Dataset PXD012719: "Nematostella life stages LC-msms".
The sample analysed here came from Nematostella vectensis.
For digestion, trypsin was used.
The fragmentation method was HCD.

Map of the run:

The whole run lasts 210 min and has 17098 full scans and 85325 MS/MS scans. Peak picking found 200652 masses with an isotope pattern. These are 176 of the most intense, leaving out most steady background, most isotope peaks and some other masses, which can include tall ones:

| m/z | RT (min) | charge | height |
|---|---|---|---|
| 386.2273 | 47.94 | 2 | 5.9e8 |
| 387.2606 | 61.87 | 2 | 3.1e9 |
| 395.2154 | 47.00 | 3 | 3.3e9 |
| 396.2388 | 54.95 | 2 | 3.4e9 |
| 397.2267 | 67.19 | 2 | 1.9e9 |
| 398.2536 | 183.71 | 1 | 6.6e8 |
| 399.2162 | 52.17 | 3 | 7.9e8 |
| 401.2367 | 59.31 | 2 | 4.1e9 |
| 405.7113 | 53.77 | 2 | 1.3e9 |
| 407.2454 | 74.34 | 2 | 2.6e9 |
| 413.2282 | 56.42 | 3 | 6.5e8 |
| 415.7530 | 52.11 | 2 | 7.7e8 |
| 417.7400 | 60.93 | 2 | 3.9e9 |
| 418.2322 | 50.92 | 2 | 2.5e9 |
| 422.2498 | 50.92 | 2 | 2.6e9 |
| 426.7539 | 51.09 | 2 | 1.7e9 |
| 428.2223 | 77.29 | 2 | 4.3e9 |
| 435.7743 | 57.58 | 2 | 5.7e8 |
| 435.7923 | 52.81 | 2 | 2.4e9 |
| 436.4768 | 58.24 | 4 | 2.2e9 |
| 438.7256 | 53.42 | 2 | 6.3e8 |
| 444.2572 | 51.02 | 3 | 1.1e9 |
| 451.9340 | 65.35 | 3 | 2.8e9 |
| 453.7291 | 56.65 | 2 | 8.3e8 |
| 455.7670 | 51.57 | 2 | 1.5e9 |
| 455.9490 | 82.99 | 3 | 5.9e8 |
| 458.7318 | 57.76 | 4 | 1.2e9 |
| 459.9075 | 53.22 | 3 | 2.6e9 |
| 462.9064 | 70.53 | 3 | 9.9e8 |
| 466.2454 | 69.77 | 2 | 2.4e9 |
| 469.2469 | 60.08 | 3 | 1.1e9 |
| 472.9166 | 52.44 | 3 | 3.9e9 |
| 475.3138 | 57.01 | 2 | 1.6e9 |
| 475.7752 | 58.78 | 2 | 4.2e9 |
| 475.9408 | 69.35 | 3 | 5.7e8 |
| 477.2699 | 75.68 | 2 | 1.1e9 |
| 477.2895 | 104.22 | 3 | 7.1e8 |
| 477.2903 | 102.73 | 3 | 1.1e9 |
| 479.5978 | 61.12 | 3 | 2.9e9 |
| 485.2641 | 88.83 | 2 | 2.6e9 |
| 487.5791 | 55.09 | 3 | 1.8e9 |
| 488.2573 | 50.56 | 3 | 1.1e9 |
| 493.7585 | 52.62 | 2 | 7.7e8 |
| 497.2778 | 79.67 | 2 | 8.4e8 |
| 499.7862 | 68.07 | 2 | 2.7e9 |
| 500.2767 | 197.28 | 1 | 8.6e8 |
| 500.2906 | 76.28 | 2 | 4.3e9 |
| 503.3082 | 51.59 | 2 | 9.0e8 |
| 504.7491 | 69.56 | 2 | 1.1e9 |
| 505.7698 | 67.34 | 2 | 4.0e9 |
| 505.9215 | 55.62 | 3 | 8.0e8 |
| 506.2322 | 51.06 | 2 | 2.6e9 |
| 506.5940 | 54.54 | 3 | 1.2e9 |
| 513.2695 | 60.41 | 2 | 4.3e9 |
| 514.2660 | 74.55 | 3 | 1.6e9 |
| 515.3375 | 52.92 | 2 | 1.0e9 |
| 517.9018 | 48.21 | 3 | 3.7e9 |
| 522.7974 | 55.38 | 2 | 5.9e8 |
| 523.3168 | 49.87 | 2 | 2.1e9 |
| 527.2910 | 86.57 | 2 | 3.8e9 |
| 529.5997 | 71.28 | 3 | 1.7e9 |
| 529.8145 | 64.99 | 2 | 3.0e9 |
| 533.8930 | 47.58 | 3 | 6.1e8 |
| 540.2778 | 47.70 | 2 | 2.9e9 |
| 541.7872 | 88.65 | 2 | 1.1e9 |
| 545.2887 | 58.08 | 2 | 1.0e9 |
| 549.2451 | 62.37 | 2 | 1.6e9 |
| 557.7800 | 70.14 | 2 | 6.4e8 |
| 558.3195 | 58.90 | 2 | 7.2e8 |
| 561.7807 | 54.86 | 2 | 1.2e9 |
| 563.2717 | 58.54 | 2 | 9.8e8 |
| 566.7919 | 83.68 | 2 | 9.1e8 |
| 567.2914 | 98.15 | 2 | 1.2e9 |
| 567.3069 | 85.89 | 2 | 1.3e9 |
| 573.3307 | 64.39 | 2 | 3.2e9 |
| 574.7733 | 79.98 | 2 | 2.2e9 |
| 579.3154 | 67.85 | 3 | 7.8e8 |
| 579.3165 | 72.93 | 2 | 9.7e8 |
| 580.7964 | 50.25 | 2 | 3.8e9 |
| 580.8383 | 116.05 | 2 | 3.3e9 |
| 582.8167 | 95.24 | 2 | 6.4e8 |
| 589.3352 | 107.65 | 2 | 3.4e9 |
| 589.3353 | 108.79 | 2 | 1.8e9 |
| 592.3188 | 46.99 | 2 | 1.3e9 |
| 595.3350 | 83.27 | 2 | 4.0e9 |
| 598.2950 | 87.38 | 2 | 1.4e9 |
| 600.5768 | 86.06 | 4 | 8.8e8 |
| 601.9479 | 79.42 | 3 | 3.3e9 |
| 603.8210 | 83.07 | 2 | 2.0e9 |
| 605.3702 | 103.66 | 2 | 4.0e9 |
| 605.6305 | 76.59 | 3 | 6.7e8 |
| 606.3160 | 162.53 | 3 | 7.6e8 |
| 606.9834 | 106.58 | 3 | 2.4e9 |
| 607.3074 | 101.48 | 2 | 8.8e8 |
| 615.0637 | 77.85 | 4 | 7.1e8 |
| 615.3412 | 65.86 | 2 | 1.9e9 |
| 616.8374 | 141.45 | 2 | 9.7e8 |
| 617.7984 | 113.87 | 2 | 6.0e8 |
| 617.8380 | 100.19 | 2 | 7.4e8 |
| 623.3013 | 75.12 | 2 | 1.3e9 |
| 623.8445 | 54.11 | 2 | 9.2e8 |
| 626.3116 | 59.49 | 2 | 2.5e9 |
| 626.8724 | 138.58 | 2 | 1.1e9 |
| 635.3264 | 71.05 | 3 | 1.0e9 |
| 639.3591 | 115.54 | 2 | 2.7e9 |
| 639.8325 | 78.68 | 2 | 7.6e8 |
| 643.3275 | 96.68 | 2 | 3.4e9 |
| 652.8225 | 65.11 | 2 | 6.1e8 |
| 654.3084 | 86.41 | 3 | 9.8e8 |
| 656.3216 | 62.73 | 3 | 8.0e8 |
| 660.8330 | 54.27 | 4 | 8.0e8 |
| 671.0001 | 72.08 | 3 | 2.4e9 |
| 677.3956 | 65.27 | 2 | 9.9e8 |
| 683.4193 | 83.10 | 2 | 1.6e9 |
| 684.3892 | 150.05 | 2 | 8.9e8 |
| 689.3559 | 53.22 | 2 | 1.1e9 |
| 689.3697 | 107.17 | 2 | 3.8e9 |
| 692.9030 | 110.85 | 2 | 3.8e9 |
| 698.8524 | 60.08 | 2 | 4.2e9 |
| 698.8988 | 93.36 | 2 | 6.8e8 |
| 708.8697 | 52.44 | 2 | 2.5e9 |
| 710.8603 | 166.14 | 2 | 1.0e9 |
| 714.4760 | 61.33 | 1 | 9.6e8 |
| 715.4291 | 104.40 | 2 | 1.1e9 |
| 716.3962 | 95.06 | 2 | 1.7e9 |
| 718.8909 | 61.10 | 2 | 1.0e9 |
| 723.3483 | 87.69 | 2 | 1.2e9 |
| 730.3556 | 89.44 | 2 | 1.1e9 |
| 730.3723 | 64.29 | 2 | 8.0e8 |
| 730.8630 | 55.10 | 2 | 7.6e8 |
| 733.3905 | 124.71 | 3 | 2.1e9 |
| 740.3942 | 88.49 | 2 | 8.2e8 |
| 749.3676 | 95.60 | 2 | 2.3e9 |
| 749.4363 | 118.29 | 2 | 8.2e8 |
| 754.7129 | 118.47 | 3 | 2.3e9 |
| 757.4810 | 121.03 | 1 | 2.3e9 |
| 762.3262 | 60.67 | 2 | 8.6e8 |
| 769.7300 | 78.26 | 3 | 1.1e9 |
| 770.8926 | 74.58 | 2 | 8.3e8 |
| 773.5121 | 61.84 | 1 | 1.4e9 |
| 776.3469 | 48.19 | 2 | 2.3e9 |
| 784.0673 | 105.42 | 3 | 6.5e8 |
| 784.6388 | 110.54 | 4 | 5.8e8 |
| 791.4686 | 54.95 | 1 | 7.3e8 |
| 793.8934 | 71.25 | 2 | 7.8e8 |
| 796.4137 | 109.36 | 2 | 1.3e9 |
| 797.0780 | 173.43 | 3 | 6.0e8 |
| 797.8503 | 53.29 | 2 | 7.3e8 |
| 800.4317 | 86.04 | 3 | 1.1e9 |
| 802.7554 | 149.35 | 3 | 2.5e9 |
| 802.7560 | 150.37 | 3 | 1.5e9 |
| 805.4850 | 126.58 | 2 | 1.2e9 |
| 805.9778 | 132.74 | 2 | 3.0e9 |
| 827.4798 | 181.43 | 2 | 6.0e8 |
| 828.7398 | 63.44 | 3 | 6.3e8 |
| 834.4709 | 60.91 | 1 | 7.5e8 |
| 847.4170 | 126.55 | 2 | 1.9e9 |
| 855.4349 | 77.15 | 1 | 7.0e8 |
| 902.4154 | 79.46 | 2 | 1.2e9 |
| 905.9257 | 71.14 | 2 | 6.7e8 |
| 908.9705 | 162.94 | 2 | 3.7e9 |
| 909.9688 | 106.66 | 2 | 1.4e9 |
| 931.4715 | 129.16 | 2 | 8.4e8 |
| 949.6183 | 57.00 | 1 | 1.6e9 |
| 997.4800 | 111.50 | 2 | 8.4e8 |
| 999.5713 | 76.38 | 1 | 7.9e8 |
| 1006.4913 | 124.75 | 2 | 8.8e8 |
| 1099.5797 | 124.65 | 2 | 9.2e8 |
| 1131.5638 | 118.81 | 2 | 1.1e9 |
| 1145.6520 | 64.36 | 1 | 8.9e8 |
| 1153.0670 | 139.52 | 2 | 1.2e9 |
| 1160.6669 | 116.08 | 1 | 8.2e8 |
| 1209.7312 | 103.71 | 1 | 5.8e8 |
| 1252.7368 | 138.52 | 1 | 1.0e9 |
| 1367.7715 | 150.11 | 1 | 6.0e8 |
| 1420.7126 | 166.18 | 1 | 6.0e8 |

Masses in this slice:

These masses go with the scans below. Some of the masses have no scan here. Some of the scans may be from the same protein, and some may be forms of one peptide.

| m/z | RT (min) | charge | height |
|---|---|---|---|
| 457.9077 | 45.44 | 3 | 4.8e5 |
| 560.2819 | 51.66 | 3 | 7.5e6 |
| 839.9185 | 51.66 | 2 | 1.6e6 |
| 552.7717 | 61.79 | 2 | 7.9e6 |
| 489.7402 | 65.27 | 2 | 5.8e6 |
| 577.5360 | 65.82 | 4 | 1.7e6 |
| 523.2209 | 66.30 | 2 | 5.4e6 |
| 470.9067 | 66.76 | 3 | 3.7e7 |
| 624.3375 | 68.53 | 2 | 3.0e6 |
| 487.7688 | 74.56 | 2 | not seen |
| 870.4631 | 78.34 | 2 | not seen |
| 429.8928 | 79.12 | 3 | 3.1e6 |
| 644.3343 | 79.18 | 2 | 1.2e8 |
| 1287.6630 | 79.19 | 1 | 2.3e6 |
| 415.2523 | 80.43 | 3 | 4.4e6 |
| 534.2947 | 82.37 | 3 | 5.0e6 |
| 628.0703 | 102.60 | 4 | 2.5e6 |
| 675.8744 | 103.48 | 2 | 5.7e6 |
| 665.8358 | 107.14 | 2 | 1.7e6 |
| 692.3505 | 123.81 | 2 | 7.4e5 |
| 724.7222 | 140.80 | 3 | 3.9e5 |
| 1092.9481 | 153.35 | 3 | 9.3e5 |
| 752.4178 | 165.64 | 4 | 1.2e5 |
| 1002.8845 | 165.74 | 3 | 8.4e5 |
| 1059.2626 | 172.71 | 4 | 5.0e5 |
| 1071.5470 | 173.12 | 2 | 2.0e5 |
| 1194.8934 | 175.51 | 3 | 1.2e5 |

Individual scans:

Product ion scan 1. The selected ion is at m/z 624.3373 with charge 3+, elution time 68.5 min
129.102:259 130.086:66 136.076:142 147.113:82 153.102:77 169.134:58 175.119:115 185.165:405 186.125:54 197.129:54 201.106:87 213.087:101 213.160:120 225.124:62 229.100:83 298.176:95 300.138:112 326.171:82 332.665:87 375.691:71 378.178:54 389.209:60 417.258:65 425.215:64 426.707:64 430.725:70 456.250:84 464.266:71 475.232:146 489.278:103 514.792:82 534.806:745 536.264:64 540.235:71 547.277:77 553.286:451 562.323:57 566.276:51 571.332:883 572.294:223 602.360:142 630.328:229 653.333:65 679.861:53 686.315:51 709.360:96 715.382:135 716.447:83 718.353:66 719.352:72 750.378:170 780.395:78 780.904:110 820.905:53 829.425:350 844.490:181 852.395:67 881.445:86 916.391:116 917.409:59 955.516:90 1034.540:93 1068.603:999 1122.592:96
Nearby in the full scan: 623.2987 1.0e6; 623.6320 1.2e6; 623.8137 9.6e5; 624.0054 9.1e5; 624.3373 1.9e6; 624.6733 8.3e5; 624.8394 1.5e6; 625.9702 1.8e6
Top hit: LVPMAVHGALTAYENRK selected as M+1
Posterior probability: 99%
Fragment ions: 129.10 y1-H2O, 130.09 y1-NH3, 136.08 imm. Y, 147.11 y1, 185.17 a2, 213.16 b2, 300.14 PMA internal, 417.26 y3, 536.26 PMAVH internal, 553.29 y10-NH3^2+, 630.33 y11^2+, 679.86 y12^2+, 709.36 y5, 715.38 y13^2+, 780.40 y6, 780.90 y14^2+, 820.91 y15-NH3^2+, 829.43 y15^2+, 881.45 y7, 1122.59 y10

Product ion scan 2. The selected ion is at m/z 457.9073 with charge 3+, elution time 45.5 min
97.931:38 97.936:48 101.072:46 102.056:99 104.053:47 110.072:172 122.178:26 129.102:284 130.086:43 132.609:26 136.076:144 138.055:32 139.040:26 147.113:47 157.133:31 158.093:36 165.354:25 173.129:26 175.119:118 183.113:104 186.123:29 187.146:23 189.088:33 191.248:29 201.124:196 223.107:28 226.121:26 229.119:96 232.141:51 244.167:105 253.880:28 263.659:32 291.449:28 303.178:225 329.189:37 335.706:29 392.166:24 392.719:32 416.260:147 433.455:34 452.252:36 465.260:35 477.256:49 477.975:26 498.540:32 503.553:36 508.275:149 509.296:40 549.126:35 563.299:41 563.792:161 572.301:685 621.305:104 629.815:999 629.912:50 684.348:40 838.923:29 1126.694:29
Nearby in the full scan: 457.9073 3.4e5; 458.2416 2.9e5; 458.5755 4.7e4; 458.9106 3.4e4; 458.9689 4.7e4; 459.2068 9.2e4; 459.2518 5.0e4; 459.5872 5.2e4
Top hit: LDQNRGGSQIAGR
Posterior probability: 99%
Fragment ions: 101.07 imm. Q, 158.09 y1-NH3, 175.12 y1, 201.12 a2, 229.12 b2, 232.14 y2, 303.18 y3, 416.26 y4, 508.28 y10^2+, 563.30 y11-H2O^2+, 563.79 y11-NH3^2+, 572.30 y11^2+, 621.31 y12-NH3^2+, 629.82 y12^2+, 684.35 b6

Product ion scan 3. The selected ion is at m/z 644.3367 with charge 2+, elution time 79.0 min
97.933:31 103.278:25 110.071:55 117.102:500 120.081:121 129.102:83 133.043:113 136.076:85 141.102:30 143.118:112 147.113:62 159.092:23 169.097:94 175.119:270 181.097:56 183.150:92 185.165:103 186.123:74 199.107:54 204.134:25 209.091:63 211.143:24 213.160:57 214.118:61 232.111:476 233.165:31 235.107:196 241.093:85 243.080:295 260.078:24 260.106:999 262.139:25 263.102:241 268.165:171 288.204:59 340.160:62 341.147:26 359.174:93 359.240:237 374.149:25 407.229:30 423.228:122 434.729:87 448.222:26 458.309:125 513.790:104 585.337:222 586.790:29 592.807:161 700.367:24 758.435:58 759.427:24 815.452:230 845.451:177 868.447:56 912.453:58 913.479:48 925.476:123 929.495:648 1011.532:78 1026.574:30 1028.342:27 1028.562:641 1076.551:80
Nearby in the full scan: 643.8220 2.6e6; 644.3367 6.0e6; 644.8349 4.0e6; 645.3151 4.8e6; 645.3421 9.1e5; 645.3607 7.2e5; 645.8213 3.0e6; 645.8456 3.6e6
Top hit: VC[+57.0215]VNGNWVAIR
Posterior probability: 99%
Fragment ions: 133.04 imm. C(cam), 159.09 imm. W, 175.12 y1, 186.12 VN-CO internal, 214.12 VN internal, 232.11 a2, 260.11 b2, 288.20 y2, 359.17 b3, 359.24 y3, 374.15 C[+57.0215]VN internal, 458.31 y4, 758.44 y6, 815.45 y7, 929.50 y8, 1011.53 y9-NH3, 1028.56 y9

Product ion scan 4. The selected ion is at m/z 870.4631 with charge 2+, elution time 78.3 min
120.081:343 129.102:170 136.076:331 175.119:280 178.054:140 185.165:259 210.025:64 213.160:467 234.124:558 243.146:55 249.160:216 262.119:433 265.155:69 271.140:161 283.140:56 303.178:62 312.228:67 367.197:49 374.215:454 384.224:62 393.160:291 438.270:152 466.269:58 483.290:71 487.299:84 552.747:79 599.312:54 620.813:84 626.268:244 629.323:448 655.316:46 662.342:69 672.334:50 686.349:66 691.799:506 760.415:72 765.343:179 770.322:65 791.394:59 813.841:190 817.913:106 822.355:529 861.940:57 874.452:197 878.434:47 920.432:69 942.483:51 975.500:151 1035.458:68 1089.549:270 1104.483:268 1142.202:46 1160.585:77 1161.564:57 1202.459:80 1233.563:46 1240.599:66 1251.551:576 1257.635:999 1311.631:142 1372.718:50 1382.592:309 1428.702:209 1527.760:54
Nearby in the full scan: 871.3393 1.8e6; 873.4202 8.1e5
Top hit: LVVGNPANTNC[+57.0215]LIAQR
Posterior probability: 99%
Fragment ions: 175.12 y1, 185.17 a2, 213.16 b2, 271.14 VGN internal, 283.14 NPA internal, 303.18 y2, 312.23 b3, 374.22 y3, 466.27 b5-NH3, 483.29 b5, 487.30 y4, 620.81 y11-NH3^2+, 629.32 y11^2+, 686.35 y12^2+, 760.42 y6, 874.45 y7, 975.50 y8, 1089.55 y9, 1160.59 y10, 1240.60 y11-NH3, 1257.64 y11, 1428.70 y13, 1527.76 y14

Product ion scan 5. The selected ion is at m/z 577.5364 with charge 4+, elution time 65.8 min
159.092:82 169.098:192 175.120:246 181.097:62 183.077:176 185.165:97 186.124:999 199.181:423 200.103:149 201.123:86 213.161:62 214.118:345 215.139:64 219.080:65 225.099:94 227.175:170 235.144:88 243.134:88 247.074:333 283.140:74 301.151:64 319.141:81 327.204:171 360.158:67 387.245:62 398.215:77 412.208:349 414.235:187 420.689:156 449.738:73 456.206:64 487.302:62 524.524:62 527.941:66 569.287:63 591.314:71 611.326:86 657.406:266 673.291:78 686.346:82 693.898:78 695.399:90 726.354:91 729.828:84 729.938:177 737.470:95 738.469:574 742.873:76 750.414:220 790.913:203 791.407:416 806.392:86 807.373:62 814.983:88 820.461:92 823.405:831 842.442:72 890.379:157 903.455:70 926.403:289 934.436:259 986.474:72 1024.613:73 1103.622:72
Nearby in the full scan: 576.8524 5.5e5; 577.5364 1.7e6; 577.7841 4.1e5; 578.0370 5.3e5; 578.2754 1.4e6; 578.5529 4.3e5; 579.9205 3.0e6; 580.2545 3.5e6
Top hit: NVIIWGNHSATQYPDVNH[+57.0215]GK
Posterior probability: 35%
Fragment ions: 159.09 imm. W, 186.12 a2, 214.12 b2, 283.14 ATQ-H2O internal, 301.15 ATQ internal, 327.20 b3, 398.22 y3, 412.21 y7^2+, 611.33 y5, 726.35 y6, 742.87 b13^2+, 791.41 b14^2+, 806.39 y7-NH3, 823.41 y7, 934.44 y16^2+, 986.47 y8

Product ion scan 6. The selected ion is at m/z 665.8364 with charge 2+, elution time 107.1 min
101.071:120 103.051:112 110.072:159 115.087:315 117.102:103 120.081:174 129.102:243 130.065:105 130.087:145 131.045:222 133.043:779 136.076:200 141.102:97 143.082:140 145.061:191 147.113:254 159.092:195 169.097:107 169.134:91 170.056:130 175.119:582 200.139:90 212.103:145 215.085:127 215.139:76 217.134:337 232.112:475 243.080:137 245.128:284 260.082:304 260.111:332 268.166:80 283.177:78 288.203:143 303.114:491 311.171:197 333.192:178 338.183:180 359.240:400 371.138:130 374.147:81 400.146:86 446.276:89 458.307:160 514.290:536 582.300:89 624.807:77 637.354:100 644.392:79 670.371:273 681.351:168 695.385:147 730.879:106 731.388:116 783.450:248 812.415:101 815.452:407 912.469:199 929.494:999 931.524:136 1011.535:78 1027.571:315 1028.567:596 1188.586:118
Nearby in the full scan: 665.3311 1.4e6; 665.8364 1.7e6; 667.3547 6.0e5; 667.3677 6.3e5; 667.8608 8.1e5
Against scan 3, the neutral mass is about 43.00 Da heavier. Shared peaks include that scan's y1, y2, y3, y4, y7, y8 and y9. Shifted by that mass: scan 3's b2 to 303.11.
Top hit: [+43.0058]-VC[+57.0215]VNGNWVAIR
Posterior probability: 85%
Fragment ions: 115.09 a1, 133.04 imm. C(cam), 143.08 b1, 159.09 imm. W, 175.12 y1, 288.20 y2, 303.11 b2, 359.24 y3, 374.15 C[+57.0215]VN internal, 458.31 y4, 644.39 y5, 815.45 y7, 912.47 y8-NH3, 929.49 y8, 1011.54 y9-NH3, 1028.57 y9, 1188.59 y10

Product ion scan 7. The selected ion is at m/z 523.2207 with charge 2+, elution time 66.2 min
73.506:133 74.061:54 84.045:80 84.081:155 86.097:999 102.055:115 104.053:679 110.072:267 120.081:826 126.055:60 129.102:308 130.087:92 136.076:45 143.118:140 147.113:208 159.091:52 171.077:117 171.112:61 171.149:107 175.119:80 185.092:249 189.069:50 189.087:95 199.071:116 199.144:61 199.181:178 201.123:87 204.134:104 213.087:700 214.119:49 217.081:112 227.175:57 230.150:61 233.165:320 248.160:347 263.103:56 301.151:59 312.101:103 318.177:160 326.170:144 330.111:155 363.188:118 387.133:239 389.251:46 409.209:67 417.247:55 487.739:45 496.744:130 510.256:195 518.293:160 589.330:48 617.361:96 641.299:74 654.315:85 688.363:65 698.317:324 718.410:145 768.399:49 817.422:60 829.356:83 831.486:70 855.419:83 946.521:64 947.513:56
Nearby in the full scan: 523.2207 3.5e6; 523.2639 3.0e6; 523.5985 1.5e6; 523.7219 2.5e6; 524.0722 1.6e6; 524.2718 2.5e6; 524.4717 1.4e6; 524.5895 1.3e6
Top hit: ESMGMFDTK
Posterior probability: 99%
Fragment ions: 74.06 imm. T, 84.05 imm. E-H2O, 84.08 imm. K-NH3, 102.06 a1, 104.05 imm. M, 120.08 imm. F, 129.10 y1-H2O, 130.09 y1-NH3, 147.11 y1, 189.09 a2, 199.07 b2-H2O, 217.08 b2, 230.15 y2-H2O, 248.16 y2, 330.11 b3-H2O, 363.19 y3, 387.13 b4-H2O, 510.26 y4, 641.30 y5, 698.32 y6, 829.36 y7

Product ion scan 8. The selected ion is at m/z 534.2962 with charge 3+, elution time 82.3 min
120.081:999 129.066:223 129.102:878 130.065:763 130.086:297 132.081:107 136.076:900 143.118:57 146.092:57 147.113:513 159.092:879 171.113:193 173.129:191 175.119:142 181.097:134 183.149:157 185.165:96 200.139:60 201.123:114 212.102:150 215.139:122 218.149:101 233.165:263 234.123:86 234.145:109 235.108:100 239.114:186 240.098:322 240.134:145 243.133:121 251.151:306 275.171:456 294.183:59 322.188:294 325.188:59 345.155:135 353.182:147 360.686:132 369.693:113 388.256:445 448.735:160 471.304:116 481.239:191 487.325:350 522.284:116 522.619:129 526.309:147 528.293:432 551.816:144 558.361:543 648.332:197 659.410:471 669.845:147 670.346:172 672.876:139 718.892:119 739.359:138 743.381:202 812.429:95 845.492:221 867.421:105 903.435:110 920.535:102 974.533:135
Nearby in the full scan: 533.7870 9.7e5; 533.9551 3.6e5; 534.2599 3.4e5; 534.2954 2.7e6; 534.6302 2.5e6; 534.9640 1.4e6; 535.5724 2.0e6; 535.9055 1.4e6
Top hit: QQLEKEWTAVLGAK
Posterior probability: 99%
Fragment ions: 129.07 GA internal, 129.10 y1-H2O, 130.09 y1-NH3, 143.12 AV-CO internal, 147.11 y1, 159.09 imm. W, 171.11 AV internal, 200.14 y2-H2O, 201.12 y2-NH3, 215.14 LE-CO internal, 218.15 y2, 239.11 b2-H2O, 240.10 b2-NH3, 243.13 LE internal, 275.17 y3, 353.18 b3-NH3, 369.69 b6-H2O^2+, 388.26 y4, 481.24 b4-H2O, 487.33 y5, 528.29 precursor-H2O^3+, 551.82 y10^2+, 558.36 y6, 659.41 y7, 672.88 y12^2+, 739.36 b6-NH3, 845.49 y8, 974.53 y9

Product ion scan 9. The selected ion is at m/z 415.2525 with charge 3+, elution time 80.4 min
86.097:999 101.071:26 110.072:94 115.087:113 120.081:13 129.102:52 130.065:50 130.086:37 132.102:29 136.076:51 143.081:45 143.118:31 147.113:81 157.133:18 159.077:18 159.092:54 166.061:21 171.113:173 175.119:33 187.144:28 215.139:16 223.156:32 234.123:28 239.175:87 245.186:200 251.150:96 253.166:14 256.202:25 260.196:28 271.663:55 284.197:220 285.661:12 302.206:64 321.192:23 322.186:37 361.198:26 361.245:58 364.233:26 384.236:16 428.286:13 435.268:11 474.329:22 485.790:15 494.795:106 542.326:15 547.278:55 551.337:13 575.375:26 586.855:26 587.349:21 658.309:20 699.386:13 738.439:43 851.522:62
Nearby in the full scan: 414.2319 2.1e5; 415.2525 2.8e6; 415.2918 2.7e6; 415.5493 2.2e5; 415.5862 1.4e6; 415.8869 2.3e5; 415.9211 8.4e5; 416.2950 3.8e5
Top hit: AALHLYTITLK
Posterior probability: 99%
Fragment ions: 86.10 imm. L/I, 110.07 imm. H, 115.09 a2, 129.10 y1-H2O, 130.09 y1-NH3, 136.08 imm. Y, 143.08 b2, 147.11 y1, 187.14 TI-CO internal, 215.14 TI internal, 223.16 LH-CO internal, 251.15 LH internal, 260.20 y2, 322.19 ALH internal, 361.25 y3, 364.23 LHL internal, 435.27 ALHL internal, 474.33 y4, 485.79 y8-H2O^2+, 494.80 y8^2+, 542.33 y9-H2O^2+, 551.34 y9^2+, 575.38 y5, 586.86 y10^2+, 738.44 y6, 851.52 y7

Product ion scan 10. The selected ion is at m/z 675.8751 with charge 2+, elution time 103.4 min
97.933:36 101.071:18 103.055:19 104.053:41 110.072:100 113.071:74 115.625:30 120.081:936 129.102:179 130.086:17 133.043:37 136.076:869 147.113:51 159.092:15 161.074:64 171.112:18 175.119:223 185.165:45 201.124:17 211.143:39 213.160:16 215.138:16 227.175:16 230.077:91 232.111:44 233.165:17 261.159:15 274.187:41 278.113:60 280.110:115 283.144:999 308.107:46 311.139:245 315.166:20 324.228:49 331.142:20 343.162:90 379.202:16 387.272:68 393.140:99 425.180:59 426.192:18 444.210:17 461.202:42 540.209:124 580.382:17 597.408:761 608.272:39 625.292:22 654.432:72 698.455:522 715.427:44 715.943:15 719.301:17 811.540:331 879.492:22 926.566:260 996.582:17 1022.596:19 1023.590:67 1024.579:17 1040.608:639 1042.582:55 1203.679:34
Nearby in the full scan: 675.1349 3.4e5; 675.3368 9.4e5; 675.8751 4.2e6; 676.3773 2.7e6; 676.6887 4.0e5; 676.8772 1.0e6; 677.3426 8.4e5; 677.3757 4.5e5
Top hit: FYNDLTPILVR
Posterior probability: 99%
Fragment ions: 120.08 imm. F, 136.08 imm. Y, 175.12 y1, 185.17 LV-CO internal, 211.14 PI internal, 213.16 LV internal, 215.14 LT internal, 227.18 IL internal, 230.08 ND internal, 274.19 y2, 278.11 YN internal, 283.14 a2, 311.14 b2, 324.23 PIL internal, 343.16 NDL internal, 387.27 y3, 393.14 YND internal, 425.18 b3, 444.21 NDLT internal, 540.21 b4, 580.38 y5-NH3, 597.41 y5, 698.46 y6, 811.54 y7, 926.57 y8, 1022.60 y9-H2O, 1023.59 y9-NH3, 1040.61 y9, 1203.68 y10

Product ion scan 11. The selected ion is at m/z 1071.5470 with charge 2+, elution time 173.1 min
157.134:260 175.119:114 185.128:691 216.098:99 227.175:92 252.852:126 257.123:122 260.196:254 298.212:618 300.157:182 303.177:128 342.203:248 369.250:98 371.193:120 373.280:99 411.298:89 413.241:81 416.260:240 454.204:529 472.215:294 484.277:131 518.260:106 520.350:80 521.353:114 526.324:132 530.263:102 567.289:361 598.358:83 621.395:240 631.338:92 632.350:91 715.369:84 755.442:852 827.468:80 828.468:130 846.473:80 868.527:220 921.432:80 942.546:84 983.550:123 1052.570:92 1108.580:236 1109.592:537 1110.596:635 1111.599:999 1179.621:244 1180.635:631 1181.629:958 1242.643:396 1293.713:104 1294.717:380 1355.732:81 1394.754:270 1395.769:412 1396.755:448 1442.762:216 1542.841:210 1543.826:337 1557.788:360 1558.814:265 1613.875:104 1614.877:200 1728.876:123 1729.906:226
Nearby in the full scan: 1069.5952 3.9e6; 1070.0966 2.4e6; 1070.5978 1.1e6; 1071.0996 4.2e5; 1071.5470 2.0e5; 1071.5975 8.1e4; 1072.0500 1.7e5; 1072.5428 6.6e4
Top hit: [+43.0058]-GGVNTIDSLMQDLPELLQR
Posterior probability: 85%
Fragment ions: 175.12 y1, 257.12 b3, 303.18 y2, 416.26 y3, 454.20 b5-H2O, 472.22 b5, 484.28 ELLQ internal, 567.29 b6-H2O, 755.44 y6, 868.53 y7, 983.55 y8, 1111.60 y9, 1242.64 y10, 1355.73 y11, 1442.76 y12, 1557.79 y13

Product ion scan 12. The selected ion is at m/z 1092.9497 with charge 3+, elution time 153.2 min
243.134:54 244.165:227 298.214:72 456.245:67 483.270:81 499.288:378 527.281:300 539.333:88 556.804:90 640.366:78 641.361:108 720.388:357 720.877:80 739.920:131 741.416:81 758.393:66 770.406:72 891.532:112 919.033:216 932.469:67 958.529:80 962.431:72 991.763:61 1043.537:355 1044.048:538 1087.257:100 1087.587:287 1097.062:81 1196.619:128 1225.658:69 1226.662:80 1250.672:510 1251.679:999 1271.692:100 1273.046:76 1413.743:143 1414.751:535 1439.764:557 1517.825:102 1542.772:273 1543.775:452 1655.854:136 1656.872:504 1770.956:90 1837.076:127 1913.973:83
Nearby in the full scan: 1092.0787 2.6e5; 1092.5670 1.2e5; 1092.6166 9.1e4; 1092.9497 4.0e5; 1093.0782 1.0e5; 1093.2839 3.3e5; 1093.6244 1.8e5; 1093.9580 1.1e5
Top hit: LREGTQLINSILASLNLPAAIEDLSGDKVPK selected as M+1
Posterior probability: 60%
Fragment ions: 244.17 y2, 298.21 ILA internal, 556.80 b10^2+, 720.39 y14^2+, 739.92 b14-H2O^2+, 919.03 b17^2+, 958.53 y9, 1271.69 y12, 1439.76 y14, 1837.08 b17

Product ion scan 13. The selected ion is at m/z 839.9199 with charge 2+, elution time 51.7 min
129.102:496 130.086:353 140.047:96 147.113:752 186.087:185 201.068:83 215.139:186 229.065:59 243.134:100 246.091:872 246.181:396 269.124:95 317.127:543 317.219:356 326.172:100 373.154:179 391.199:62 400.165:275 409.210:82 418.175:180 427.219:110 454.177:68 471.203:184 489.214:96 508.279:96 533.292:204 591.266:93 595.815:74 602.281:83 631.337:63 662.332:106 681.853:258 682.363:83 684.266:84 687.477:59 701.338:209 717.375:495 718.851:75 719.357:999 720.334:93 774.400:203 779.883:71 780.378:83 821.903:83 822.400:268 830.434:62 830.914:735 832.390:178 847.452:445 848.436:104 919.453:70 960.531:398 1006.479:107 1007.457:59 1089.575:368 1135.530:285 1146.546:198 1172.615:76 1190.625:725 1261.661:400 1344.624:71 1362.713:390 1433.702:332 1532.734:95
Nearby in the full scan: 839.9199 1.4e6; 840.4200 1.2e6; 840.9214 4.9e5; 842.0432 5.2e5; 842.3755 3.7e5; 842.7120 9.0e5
Top hit: MNATATELKGESEAVK
Posterior probability: 99%
Fragment ions: 129.10 y1-H2O, 130.09 y1-NH3, 147.11 y1, 186.09 NA internal, 215.14 EL-CO internal, 229.07 b2-NH3, 243.13 EL internal, 246.09 b2, 246.18 y2, 317.13 b3, 317.22 y3, 400.17 b4-H2O, 418.18 b4, 471.20 b5-H2O, 489.21 b5, 533.29 y5, 595.82 y11^2+, 631.34 y12^2+, 662.33 y6, 681.85 y13^2+, 701.34 y7-H2O, 717.38 y14^2+, 719.36 y7, 774.40 y15^2+, 830.43 y8-NH3, 830.91 precursor-H2O^2+, 832.39 b8, 847.45 y8, 960.53 y9, 1089.58 y10, 1146.55 b11, 1172.62 y11-H2O, 1190.63 y11, 1261.66 y12, 1344.62 b13-H2O, 1362.71 y13, 1532.73 b15

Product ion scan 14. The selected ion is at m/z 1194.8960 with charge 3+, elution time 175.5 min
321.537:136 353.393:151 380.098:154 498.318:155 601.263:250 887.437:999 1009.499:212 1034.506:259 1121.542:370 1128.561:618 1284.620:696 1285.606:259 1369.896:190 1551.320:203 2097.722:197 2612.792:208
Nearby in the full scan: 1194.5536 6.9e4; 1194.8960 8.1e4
Top hit: EGEWVSM[+15.9949]GVVSDGSYGIEEGLVYSFPVQIC[+57.0215]DR selected as M+2
Posterior probability: 60%
Fragment ions: 601.26 b5, 887.44 y7, 1034.51 y8, 1121.54 y9, 1284.62 y10

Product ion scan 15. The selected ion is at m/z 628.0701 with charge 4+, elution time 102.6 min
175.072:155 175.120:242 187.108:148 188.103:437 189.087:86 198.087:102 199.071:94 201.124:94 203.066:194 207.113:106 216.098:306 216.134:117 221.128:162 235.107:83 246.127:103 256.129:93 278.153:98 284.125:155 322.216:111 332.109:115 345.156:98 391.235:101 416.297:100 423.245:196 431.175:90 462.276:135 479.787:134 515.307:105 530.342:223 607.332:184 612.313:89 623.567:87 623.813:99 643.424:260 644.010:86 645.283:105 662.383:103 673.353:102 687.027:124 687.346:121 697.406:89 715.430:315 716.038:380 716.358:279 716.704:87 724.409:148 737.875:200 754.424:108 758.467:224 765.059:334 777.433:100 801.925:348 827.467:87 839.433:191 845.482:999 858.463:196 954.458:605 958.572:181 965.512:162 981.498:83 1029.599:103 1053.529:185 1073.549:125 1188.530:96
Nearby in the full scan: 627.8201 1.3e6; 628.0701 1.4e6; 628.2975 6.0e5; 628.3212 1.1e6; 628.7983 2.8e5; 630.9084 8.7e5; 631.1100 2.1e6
Top hit: NTFSEDVLKENSDAISDLNKLR selected as M+1
Posterior probability: 99%
Fragment ions: 175.07 SD-CO internal, 175.12 y1, 188.10 a2, 198.09 b2-H2O, 199.07 b2-NH3, 201.12 IS internal, 203.07 SD internal, 207.11 FS-CO internal, 216.10 b2, 235.11 FS internal, 322.22 y5^2+, 332.11 SED internal, 345.16 b3-H2O, 416.30 y3, 423.25 y7^2+, 431.18 SEDV internal, 479.79 y8^2+, 515.31 y9^2+, 530.34 y4, 607.33 y11-H2O^2+, 623.57 precursor-NH3^4+, 623.81 precursor-NH3^4+ isotope, 643.42 y5, 644.01 y17^3+, 673.35 y12^2+, 687.03 y18^3+, 716.04 y19^3+, 737.88 y13^2+, 765.06 y20^3+, 801.93 y14^2+, 827.47 y7-H2O, 845.48 y7, 858.46 y15^2+, 958.57 y8, 965.51 y17^2+, 1029.60 y9, 1073.55 y19^2+

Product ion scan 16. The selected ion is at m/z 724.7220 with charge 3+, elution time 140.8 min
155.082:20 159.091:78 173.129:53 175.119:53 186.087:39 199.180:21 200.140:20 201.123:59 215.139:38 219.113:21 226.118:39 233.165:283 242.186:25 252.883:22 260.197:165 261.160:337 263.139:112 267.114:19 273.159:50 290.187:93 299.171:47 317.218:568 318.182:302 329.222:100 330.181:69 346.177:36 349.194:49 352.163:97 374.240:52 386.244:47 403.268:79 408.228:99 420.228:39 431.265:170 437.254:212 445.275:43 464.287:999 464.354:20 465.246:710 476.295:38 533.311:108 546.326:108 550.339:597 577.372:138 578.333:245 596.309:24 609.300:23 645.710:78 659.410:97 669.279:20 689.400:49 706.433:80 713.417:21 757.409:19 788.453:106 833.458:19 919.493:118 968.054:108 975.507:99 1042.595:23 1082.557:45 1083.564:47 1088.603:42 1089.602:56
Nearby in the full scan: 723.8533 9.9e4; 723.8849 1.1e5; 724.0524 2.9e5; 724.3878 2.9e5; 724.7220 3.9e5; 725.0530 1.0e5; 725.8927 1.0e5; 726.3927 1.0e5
Top hit: LKELASAFDIYMELTANLK selected as M+2
Posterior probability: 90%
Fragment ions: 242.19 b2, 260.20 y2, 374.24 y3, 445.28 y4, 546.33 y5, 659.41 y6, 713.42 b7, 788.45 y7, 919.49 y8, 975.51 b9, 1082.56 y9, 1083.56 y9 isotope, 1088.60 b10, 1089.60 b10 isotope

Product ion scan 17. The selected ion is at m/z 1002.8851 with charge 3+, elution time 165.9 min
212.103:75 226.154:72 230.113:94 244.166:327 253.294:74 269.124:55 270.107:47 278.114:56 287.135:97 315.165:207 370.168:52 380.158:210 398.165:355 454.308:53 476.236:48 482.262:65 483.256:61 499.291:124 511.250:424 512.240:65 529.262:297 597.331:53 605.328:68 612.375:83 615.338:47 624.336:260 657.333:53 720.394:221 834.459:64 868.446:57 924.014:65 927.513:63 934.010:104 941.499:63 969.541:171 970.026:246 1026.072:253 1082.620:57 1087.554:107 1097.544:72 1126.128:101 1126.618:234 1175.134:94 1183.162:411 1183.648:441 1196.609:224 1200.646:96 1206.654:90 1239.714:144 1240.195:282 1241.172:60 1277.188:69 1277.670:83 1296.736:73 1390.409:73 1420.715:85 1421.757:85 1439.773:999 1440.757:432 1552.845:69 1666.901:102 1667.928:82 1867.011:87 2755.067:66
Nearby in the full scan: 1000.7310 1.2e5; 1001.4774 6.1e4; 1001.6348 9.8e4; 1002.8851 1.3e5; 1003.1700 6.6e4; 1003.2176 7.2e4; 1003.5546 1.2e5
Top hit: EGTQLINSILASLNLPAAIEDLSGDKVPK
Posterior probability: 90%
Fragment ions: 212.10 TQ-H2O internal, 226.15 y2-H2O, 230.11 TQ internal, 244.17 y2, 269.12 GTQ-H2O internal, 270.11 b3-H2O, 287.14 GTQ internal, 315.17 INS internal, 398.17 b4-H2O, 454.31 y4-NH3, 482.26 PAAIE internal, 511.25 b5-H2O, 512.24 b5-NH3, 529.26 b5, 624.34 b6-H2O, 720.39 y14^2+, 934.01 y18^2+, 941.50 y9-NH3, 969.54 y19^2+, 1026.07 y20^2+, 1082.62 y21^2+, 1087.55 y10, 1126.13 y22^2+, 1183.16 y23^2+, 1200.65 y11, 1239.71 y24^2+, 1421.76 y14-H2O, 1439.77 y14, 1552.85 y15, 1666.90 y16, 1867.01 y18

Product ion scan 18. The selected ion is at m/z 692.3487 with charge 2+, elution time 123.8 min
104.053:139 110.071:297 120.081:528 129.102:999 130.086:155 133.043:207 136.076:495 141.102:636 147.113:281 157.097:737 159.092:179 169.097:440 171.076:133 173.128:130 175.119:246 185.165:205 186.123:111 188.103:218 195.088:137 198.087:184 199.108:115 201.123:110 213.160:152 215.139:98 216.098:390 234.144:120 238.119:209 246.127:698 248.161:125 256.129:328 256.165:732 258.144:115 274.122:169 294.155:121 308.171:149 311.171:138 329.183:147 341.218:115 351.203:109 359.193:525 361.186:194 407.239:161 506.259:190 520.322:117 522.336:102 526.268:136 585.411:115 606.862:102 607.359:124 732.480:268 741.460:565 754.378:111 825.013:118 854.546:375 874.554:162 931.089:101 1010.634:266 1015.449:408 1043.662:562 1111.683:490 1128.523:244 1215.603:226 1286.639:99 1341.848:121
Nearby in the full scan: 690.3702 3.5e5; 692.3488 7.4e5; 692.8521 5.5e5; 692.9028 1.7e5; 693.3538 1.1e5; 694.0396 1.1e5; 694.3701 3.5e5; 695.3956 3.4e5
Top hit: PASINFIDMFTK
Posterior probability: 99%
Fragment ions: 104.05 imm. M, 120.08 imm. F, 129.10 y1-H2O, 130.09 y1-NH3, 141.10 a2, 147.11 y1, 169.10 b2, 238.12 b3-H2O, 248.16 y2, 256.13 b3, 351.20 b4-H2O, 526.27 y4, 754.38 y6, 1215.60 y10, 1286.64 y11

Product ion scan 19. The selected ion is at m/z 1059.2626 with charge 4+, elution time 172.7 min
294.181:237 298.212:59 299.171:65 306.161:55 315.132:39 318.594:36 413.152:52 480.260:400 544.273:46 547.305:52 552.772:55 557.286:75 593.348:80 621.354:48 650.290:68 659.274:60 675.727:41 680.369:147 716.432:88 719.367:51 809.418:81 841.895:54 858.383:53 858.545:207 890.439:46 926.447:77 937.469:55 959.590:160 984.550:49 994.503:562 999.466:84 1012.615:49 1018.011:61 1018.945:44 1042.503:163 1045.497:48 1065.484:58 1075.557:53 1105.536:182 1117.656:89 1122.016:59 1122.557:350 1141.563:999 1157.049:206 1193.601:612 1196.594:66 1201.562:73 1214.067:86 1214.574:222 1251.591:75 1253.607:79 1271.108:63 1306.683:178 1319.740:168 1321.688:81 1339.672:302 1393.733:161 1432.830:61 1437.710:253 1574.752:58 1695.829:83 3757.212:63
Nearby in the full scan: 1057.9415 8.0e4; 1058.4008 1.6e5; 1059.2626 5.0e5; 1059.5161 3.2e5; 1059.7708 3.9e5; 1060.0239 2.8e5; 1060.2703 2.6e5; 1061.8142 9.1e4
Top hit: DSVYAQLHQVPTPDMSVEMLNALGSIMLAQGQESIWFK
Posterior probability: 90%
Fragment ions: 294.18 y2, 299.17 LNA internal, 315.13 GQE internal, 480.26 y3, 552.77 y9-H2O^2+, 593.35 y4, 659.27 PDMSVE internal, 680.37 y5, 719.37 y12^2+, 809.42 y6, 841.90 b15^2+, 926.45 b17-NH3^2+, 937.47 y7, 994.50 y8, 999.47 b18^2+, 1042.50 b9, 1105.54 y9-NH3, 1122.56 y9, 1141.56 b10, 1193.60 y10, 1214.07 b22^2+, 1214.57 b22^2+ isotope, 1306.68 y11, 1339.67 b12, 1437.71 y12

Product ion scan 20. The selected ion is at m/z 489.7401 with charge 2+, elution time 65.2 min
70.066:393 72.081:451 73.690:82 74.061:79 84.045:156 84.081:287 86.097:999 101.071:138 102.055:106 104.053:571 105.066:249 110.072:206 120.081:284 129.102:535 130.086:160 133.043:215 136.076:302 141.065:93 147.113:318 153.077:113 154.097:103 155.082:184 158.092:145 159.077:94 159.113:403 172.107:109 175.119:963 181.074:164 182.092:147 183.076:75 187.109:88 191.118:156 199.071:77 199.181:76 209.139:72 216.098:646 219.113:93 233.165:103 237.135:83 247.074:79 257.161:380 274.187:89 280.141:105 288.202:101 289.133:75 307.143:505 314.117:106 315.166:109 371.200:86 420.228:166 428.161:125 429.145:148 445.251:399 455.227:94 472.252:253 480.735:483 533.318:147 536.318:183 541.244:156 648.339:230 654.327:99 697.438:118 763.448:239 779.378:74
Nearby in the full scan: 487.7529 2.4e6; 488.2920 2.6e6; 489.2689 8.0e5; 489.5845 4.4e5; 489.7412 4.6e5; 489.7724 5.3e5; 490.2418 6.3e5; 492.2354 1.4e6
Top hit: QAMDLLC[+57.0215]K
Posterior probability: 99%
Fragment ions: 84.05 imm. Q-NH3, 84.08 imm. K-NH3, 86.10 imm. L/I, 101.07 a1, 104.05 imm. M, 129.10 y1-H2O, 130.09 y1-NH3, 133.04 imm. C(cam), 147.11 y1, 172.11 a2, 182.09 b2-H2O, 183.08 b2-NH3, 289.13 y2-H2O, 307.14 y2, 314.12 b3-NH3, 420.23 y3, 428.16 b4-H2O, 429.15 b4-NH3, 480.74 precursor-H2O^2+, 541.24 b5-H2O, 648.34 y5, 654.33 b6-H2O, 779.38 y6

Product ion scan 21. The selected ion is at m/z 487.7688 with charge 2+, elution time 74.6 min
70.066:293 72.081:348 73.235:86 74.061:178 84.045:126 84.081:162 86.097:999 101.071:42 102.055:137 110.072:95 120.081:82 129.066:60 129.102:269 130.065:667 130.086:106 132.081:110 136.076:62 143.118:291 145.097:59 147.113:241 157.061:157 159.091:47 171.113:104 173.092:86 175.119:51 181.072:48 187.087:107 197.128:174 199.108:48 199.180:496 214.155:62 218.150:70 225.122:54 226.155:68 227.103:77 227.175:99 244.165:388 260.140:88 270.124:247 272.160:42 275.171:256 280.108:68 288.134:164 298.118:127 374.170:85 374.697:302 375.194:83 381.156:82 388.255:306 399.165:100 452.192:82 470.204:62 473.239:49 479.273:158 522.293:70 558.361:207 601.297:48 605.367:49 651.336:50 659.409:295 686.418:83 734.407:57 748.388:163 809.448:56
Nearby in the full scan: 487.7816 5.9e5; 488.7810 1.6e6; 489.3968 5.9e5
Compared with scan 8, the neutral mass is about 626.34 Da lighter. Shared peaks include scan 8's y1, y2, y3, y4, y6 and y7.
Top hit: EWTAVLGAK
Posterior probability: 99%
Fragment ions: 72.08 imm. V, 74.06 imm. T, 84.05 imm. E-H2O, 84.08 imm. K-NH3, 86.10 imm. L/I, 102.06 a1, 129.10 y1-H2O, 130.09 y1-NH3, 147.11 y1, 159.09 imm. W, 218.15 y2, 244.17 y5^2+, 272.16 TAV internal, 275.17 y3, 288.13 a2, 298.12 b2-H2O, 388.26 y4, 399.17 b3-H2O, 470.20 b4-H2O, 558.36 y6, 659.41 y7

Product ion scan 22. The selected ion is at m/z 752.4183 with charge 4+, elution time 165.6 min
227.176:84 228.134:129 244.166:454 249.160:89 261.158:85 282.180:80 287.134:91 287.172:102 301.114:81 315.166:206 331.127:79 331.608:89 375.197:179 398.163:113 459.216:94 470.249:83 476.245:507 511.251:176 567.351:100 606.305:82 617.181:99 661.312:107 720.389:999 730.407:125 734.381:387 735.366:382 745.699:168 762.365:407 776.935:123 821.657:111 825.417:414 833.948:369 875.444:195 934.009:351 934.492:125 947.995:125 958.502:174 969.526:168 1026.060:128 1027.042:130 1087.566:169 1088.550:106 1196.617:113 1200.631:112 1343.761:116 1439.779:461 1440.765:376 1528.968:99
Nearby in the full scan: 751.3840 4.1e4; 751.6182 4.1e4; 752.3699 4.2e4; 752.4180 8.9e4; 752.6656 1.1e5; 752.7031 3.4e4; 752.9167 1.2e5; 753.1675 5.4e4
Same neutral mass as scan 17, at another charge and at about the same time. The peaks in common include that scan's y2, y10, y11, y14, y14^2+, y18^2+, y19^2+ and y20^2+.
Top hit: EGTQLINSILASLNLPAAIEDLSGDKVPK
Posterior probability: 90%
Fragment ions: 227.18 LI internal, 228.13 IN internal, 244.17 y2, 282.18 LPA internal, 287.13 GTQ internal, 315.17 INS internal, 398.16 b4-H2O, 511.25 b5-H2O, 720.39 y14^2+, 730.41 y7, 776.94 y15^2+, 825.42 b8-H2O, 833.95 y16^2+, 934.01 y18^2+, 958.50 y9, 969.53 y19^2+, 1026.06 y20^2+, 1087.57 y10, 1200.63 y11, 1439.78 y14

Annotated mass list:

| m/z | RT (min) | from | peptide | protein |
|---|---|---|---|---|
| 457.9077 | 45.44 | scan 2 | LDQNRGGSQIAGR | Malate dehydrogenase, cytoplasmic (A7S4V3) |
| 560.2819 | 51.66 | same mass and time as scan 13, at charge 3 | MNATATELKGESEAVK | Malate dehydrogenase, cytoplasmic (A7S4V3) |
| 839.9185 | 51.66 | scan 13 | MNATATELKGESEAVK | Malate dehydrogenase, cytoplasmic (A7S4V3) |
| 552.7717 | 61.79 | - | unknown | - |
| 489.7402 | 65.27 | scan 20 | QAMDLLC[+57.0215]K | BRO1 domain-containing protein (A7RRP2) |
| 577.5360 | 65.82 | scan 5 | NVIIWGNHSATQYPDVNH[+57.0215]GK (only a guess) | Malate dehydrogenase, cytoplasmic (A7S4V3), if the peptide is right |
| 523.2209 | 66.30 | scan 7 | ESMGMFDTK | BRO1 domain-containing protein (A7RRP2) |
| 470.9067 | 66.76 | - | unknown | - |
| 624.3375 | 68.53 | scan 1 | LVPMAVHGALTAYENRK selected as M+1 | BRO1 domain-containing protein (A7RRP2) |
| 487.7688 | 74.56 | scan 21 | EWTAVLGAK | BRO1 domain-containing protein (A7RRP2) |
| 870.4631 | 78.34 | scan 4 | LVVGNPANTNC[+57.0215]LIAQR | Malate dehydrogenase, cytoplasmic (A7S4V3) |
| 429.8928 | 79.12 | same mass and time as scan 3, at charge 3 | VC[+57.0215]VNGNWVAIR | Malate dehydrogenase, cytoplasmic (A7S4V3) |
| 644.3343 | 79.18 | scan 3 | VC[+57.0215]VNGNWVAIR | Malate dehydrogenase, cytoplasmic (A7S4V3) |
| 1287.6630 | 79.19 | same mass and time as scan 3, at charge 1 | VC[+57.0215]VNGNWVAIR | Malate dehydrogenase, cytoplasmic (A7S4V3) |
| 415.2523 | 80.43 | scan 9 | AALHLYTITLK | N-terminal amino-acid N(alpha)-acetyltransferase NatA (A7SJ87) |
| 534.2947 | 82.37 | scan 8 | QQLEKEWTAVLGAK | BRO1 domain-containing protein (A7RRP2) |
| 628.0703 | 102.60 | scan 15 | NTFSEDVLKENSDAISDLNKLR selected as M+1 | BRO1 domain-containing protein (A7RRP2) |
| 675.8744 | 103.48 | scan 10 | FYNDLTPILVR | BRO1 domain-containing protein (A7RRP2) |
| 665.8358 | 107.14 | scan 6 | [+43.0058]-VC[+57.0215]VNGNWVAIR | Malate dehydrogenase, cytoplasmic (A7S4V3) |
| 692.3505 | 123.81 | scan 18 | PASINFIDMFTK | BRO1 domain-containing protein (A7RRP2) |
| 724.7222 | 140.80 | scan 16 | LKELASAFDIYMELTANLK selected as M+2 | BRO1 domain-containing protein (A7RRP2) |
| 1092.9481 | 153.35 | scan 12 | LREGTQLINSILASLNLPAAIEDLSGDKVPK selected as M+1 (uncertain) | BRO1 domain-containing protein (A7RRP2), if the peptide is right |
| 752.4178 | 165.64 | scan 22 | EGTQLINSILASLNLPAAIEDLSGDKVPK | BRO1 domain-containing protein (A7RRP2) |
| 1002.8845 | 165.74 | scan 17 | EGTQLINSILASLNLPAAIEDLSGDKVPK | BRO1 domain-containing protein (A7RRP2) |
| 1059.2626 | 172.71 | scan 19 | DSVYAQLHQVPTPDMSVEMLNALGSIMLAQGQESIWFK | BRO1 domain-containing protein (A7RRP2) |
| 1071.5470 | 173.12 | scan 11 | [+43.0058]-GGVNTIDSLMQDLPELLQR | BRO1 domain-containing protein (A7RRP2) |
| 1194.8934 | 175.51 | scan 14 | EGEWVSM[+15.9949]GVVSDGSYGIEEGLVYSFPVQIC[+57.0215]DR selected as M+2 (uncertain) | Malate dehydrogenase, cytoplasmic (A7S4V3), if the peptide is right |

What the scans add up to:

- Scans 1, 7, 8, 10, 11, 15, 16, 17, 18, 19, 20, 21 and 22: 12 peptides of BRO1 domain-containing protein (NEMVEDRAFT_v1g181204, A7RRP2). These scans cover residues 27-48, 162-199, 235-248, 290-298, 346-374, 387-415, 428-446, 518-525, 655-673 and 678-688 of its 851 residues. Scan 12 may belong here too.
- Scans 2, 3, 4, 6 and 13: 4 peptides of Malate dehydrogenase, cytoplasmic (NEMVEDRAFT_v1g185681, A7S4V3). These scans cover residues 127-142, 158-170, 200-210 and 312-327 of its 333 residues. Scans 5 and 14 may belong here too.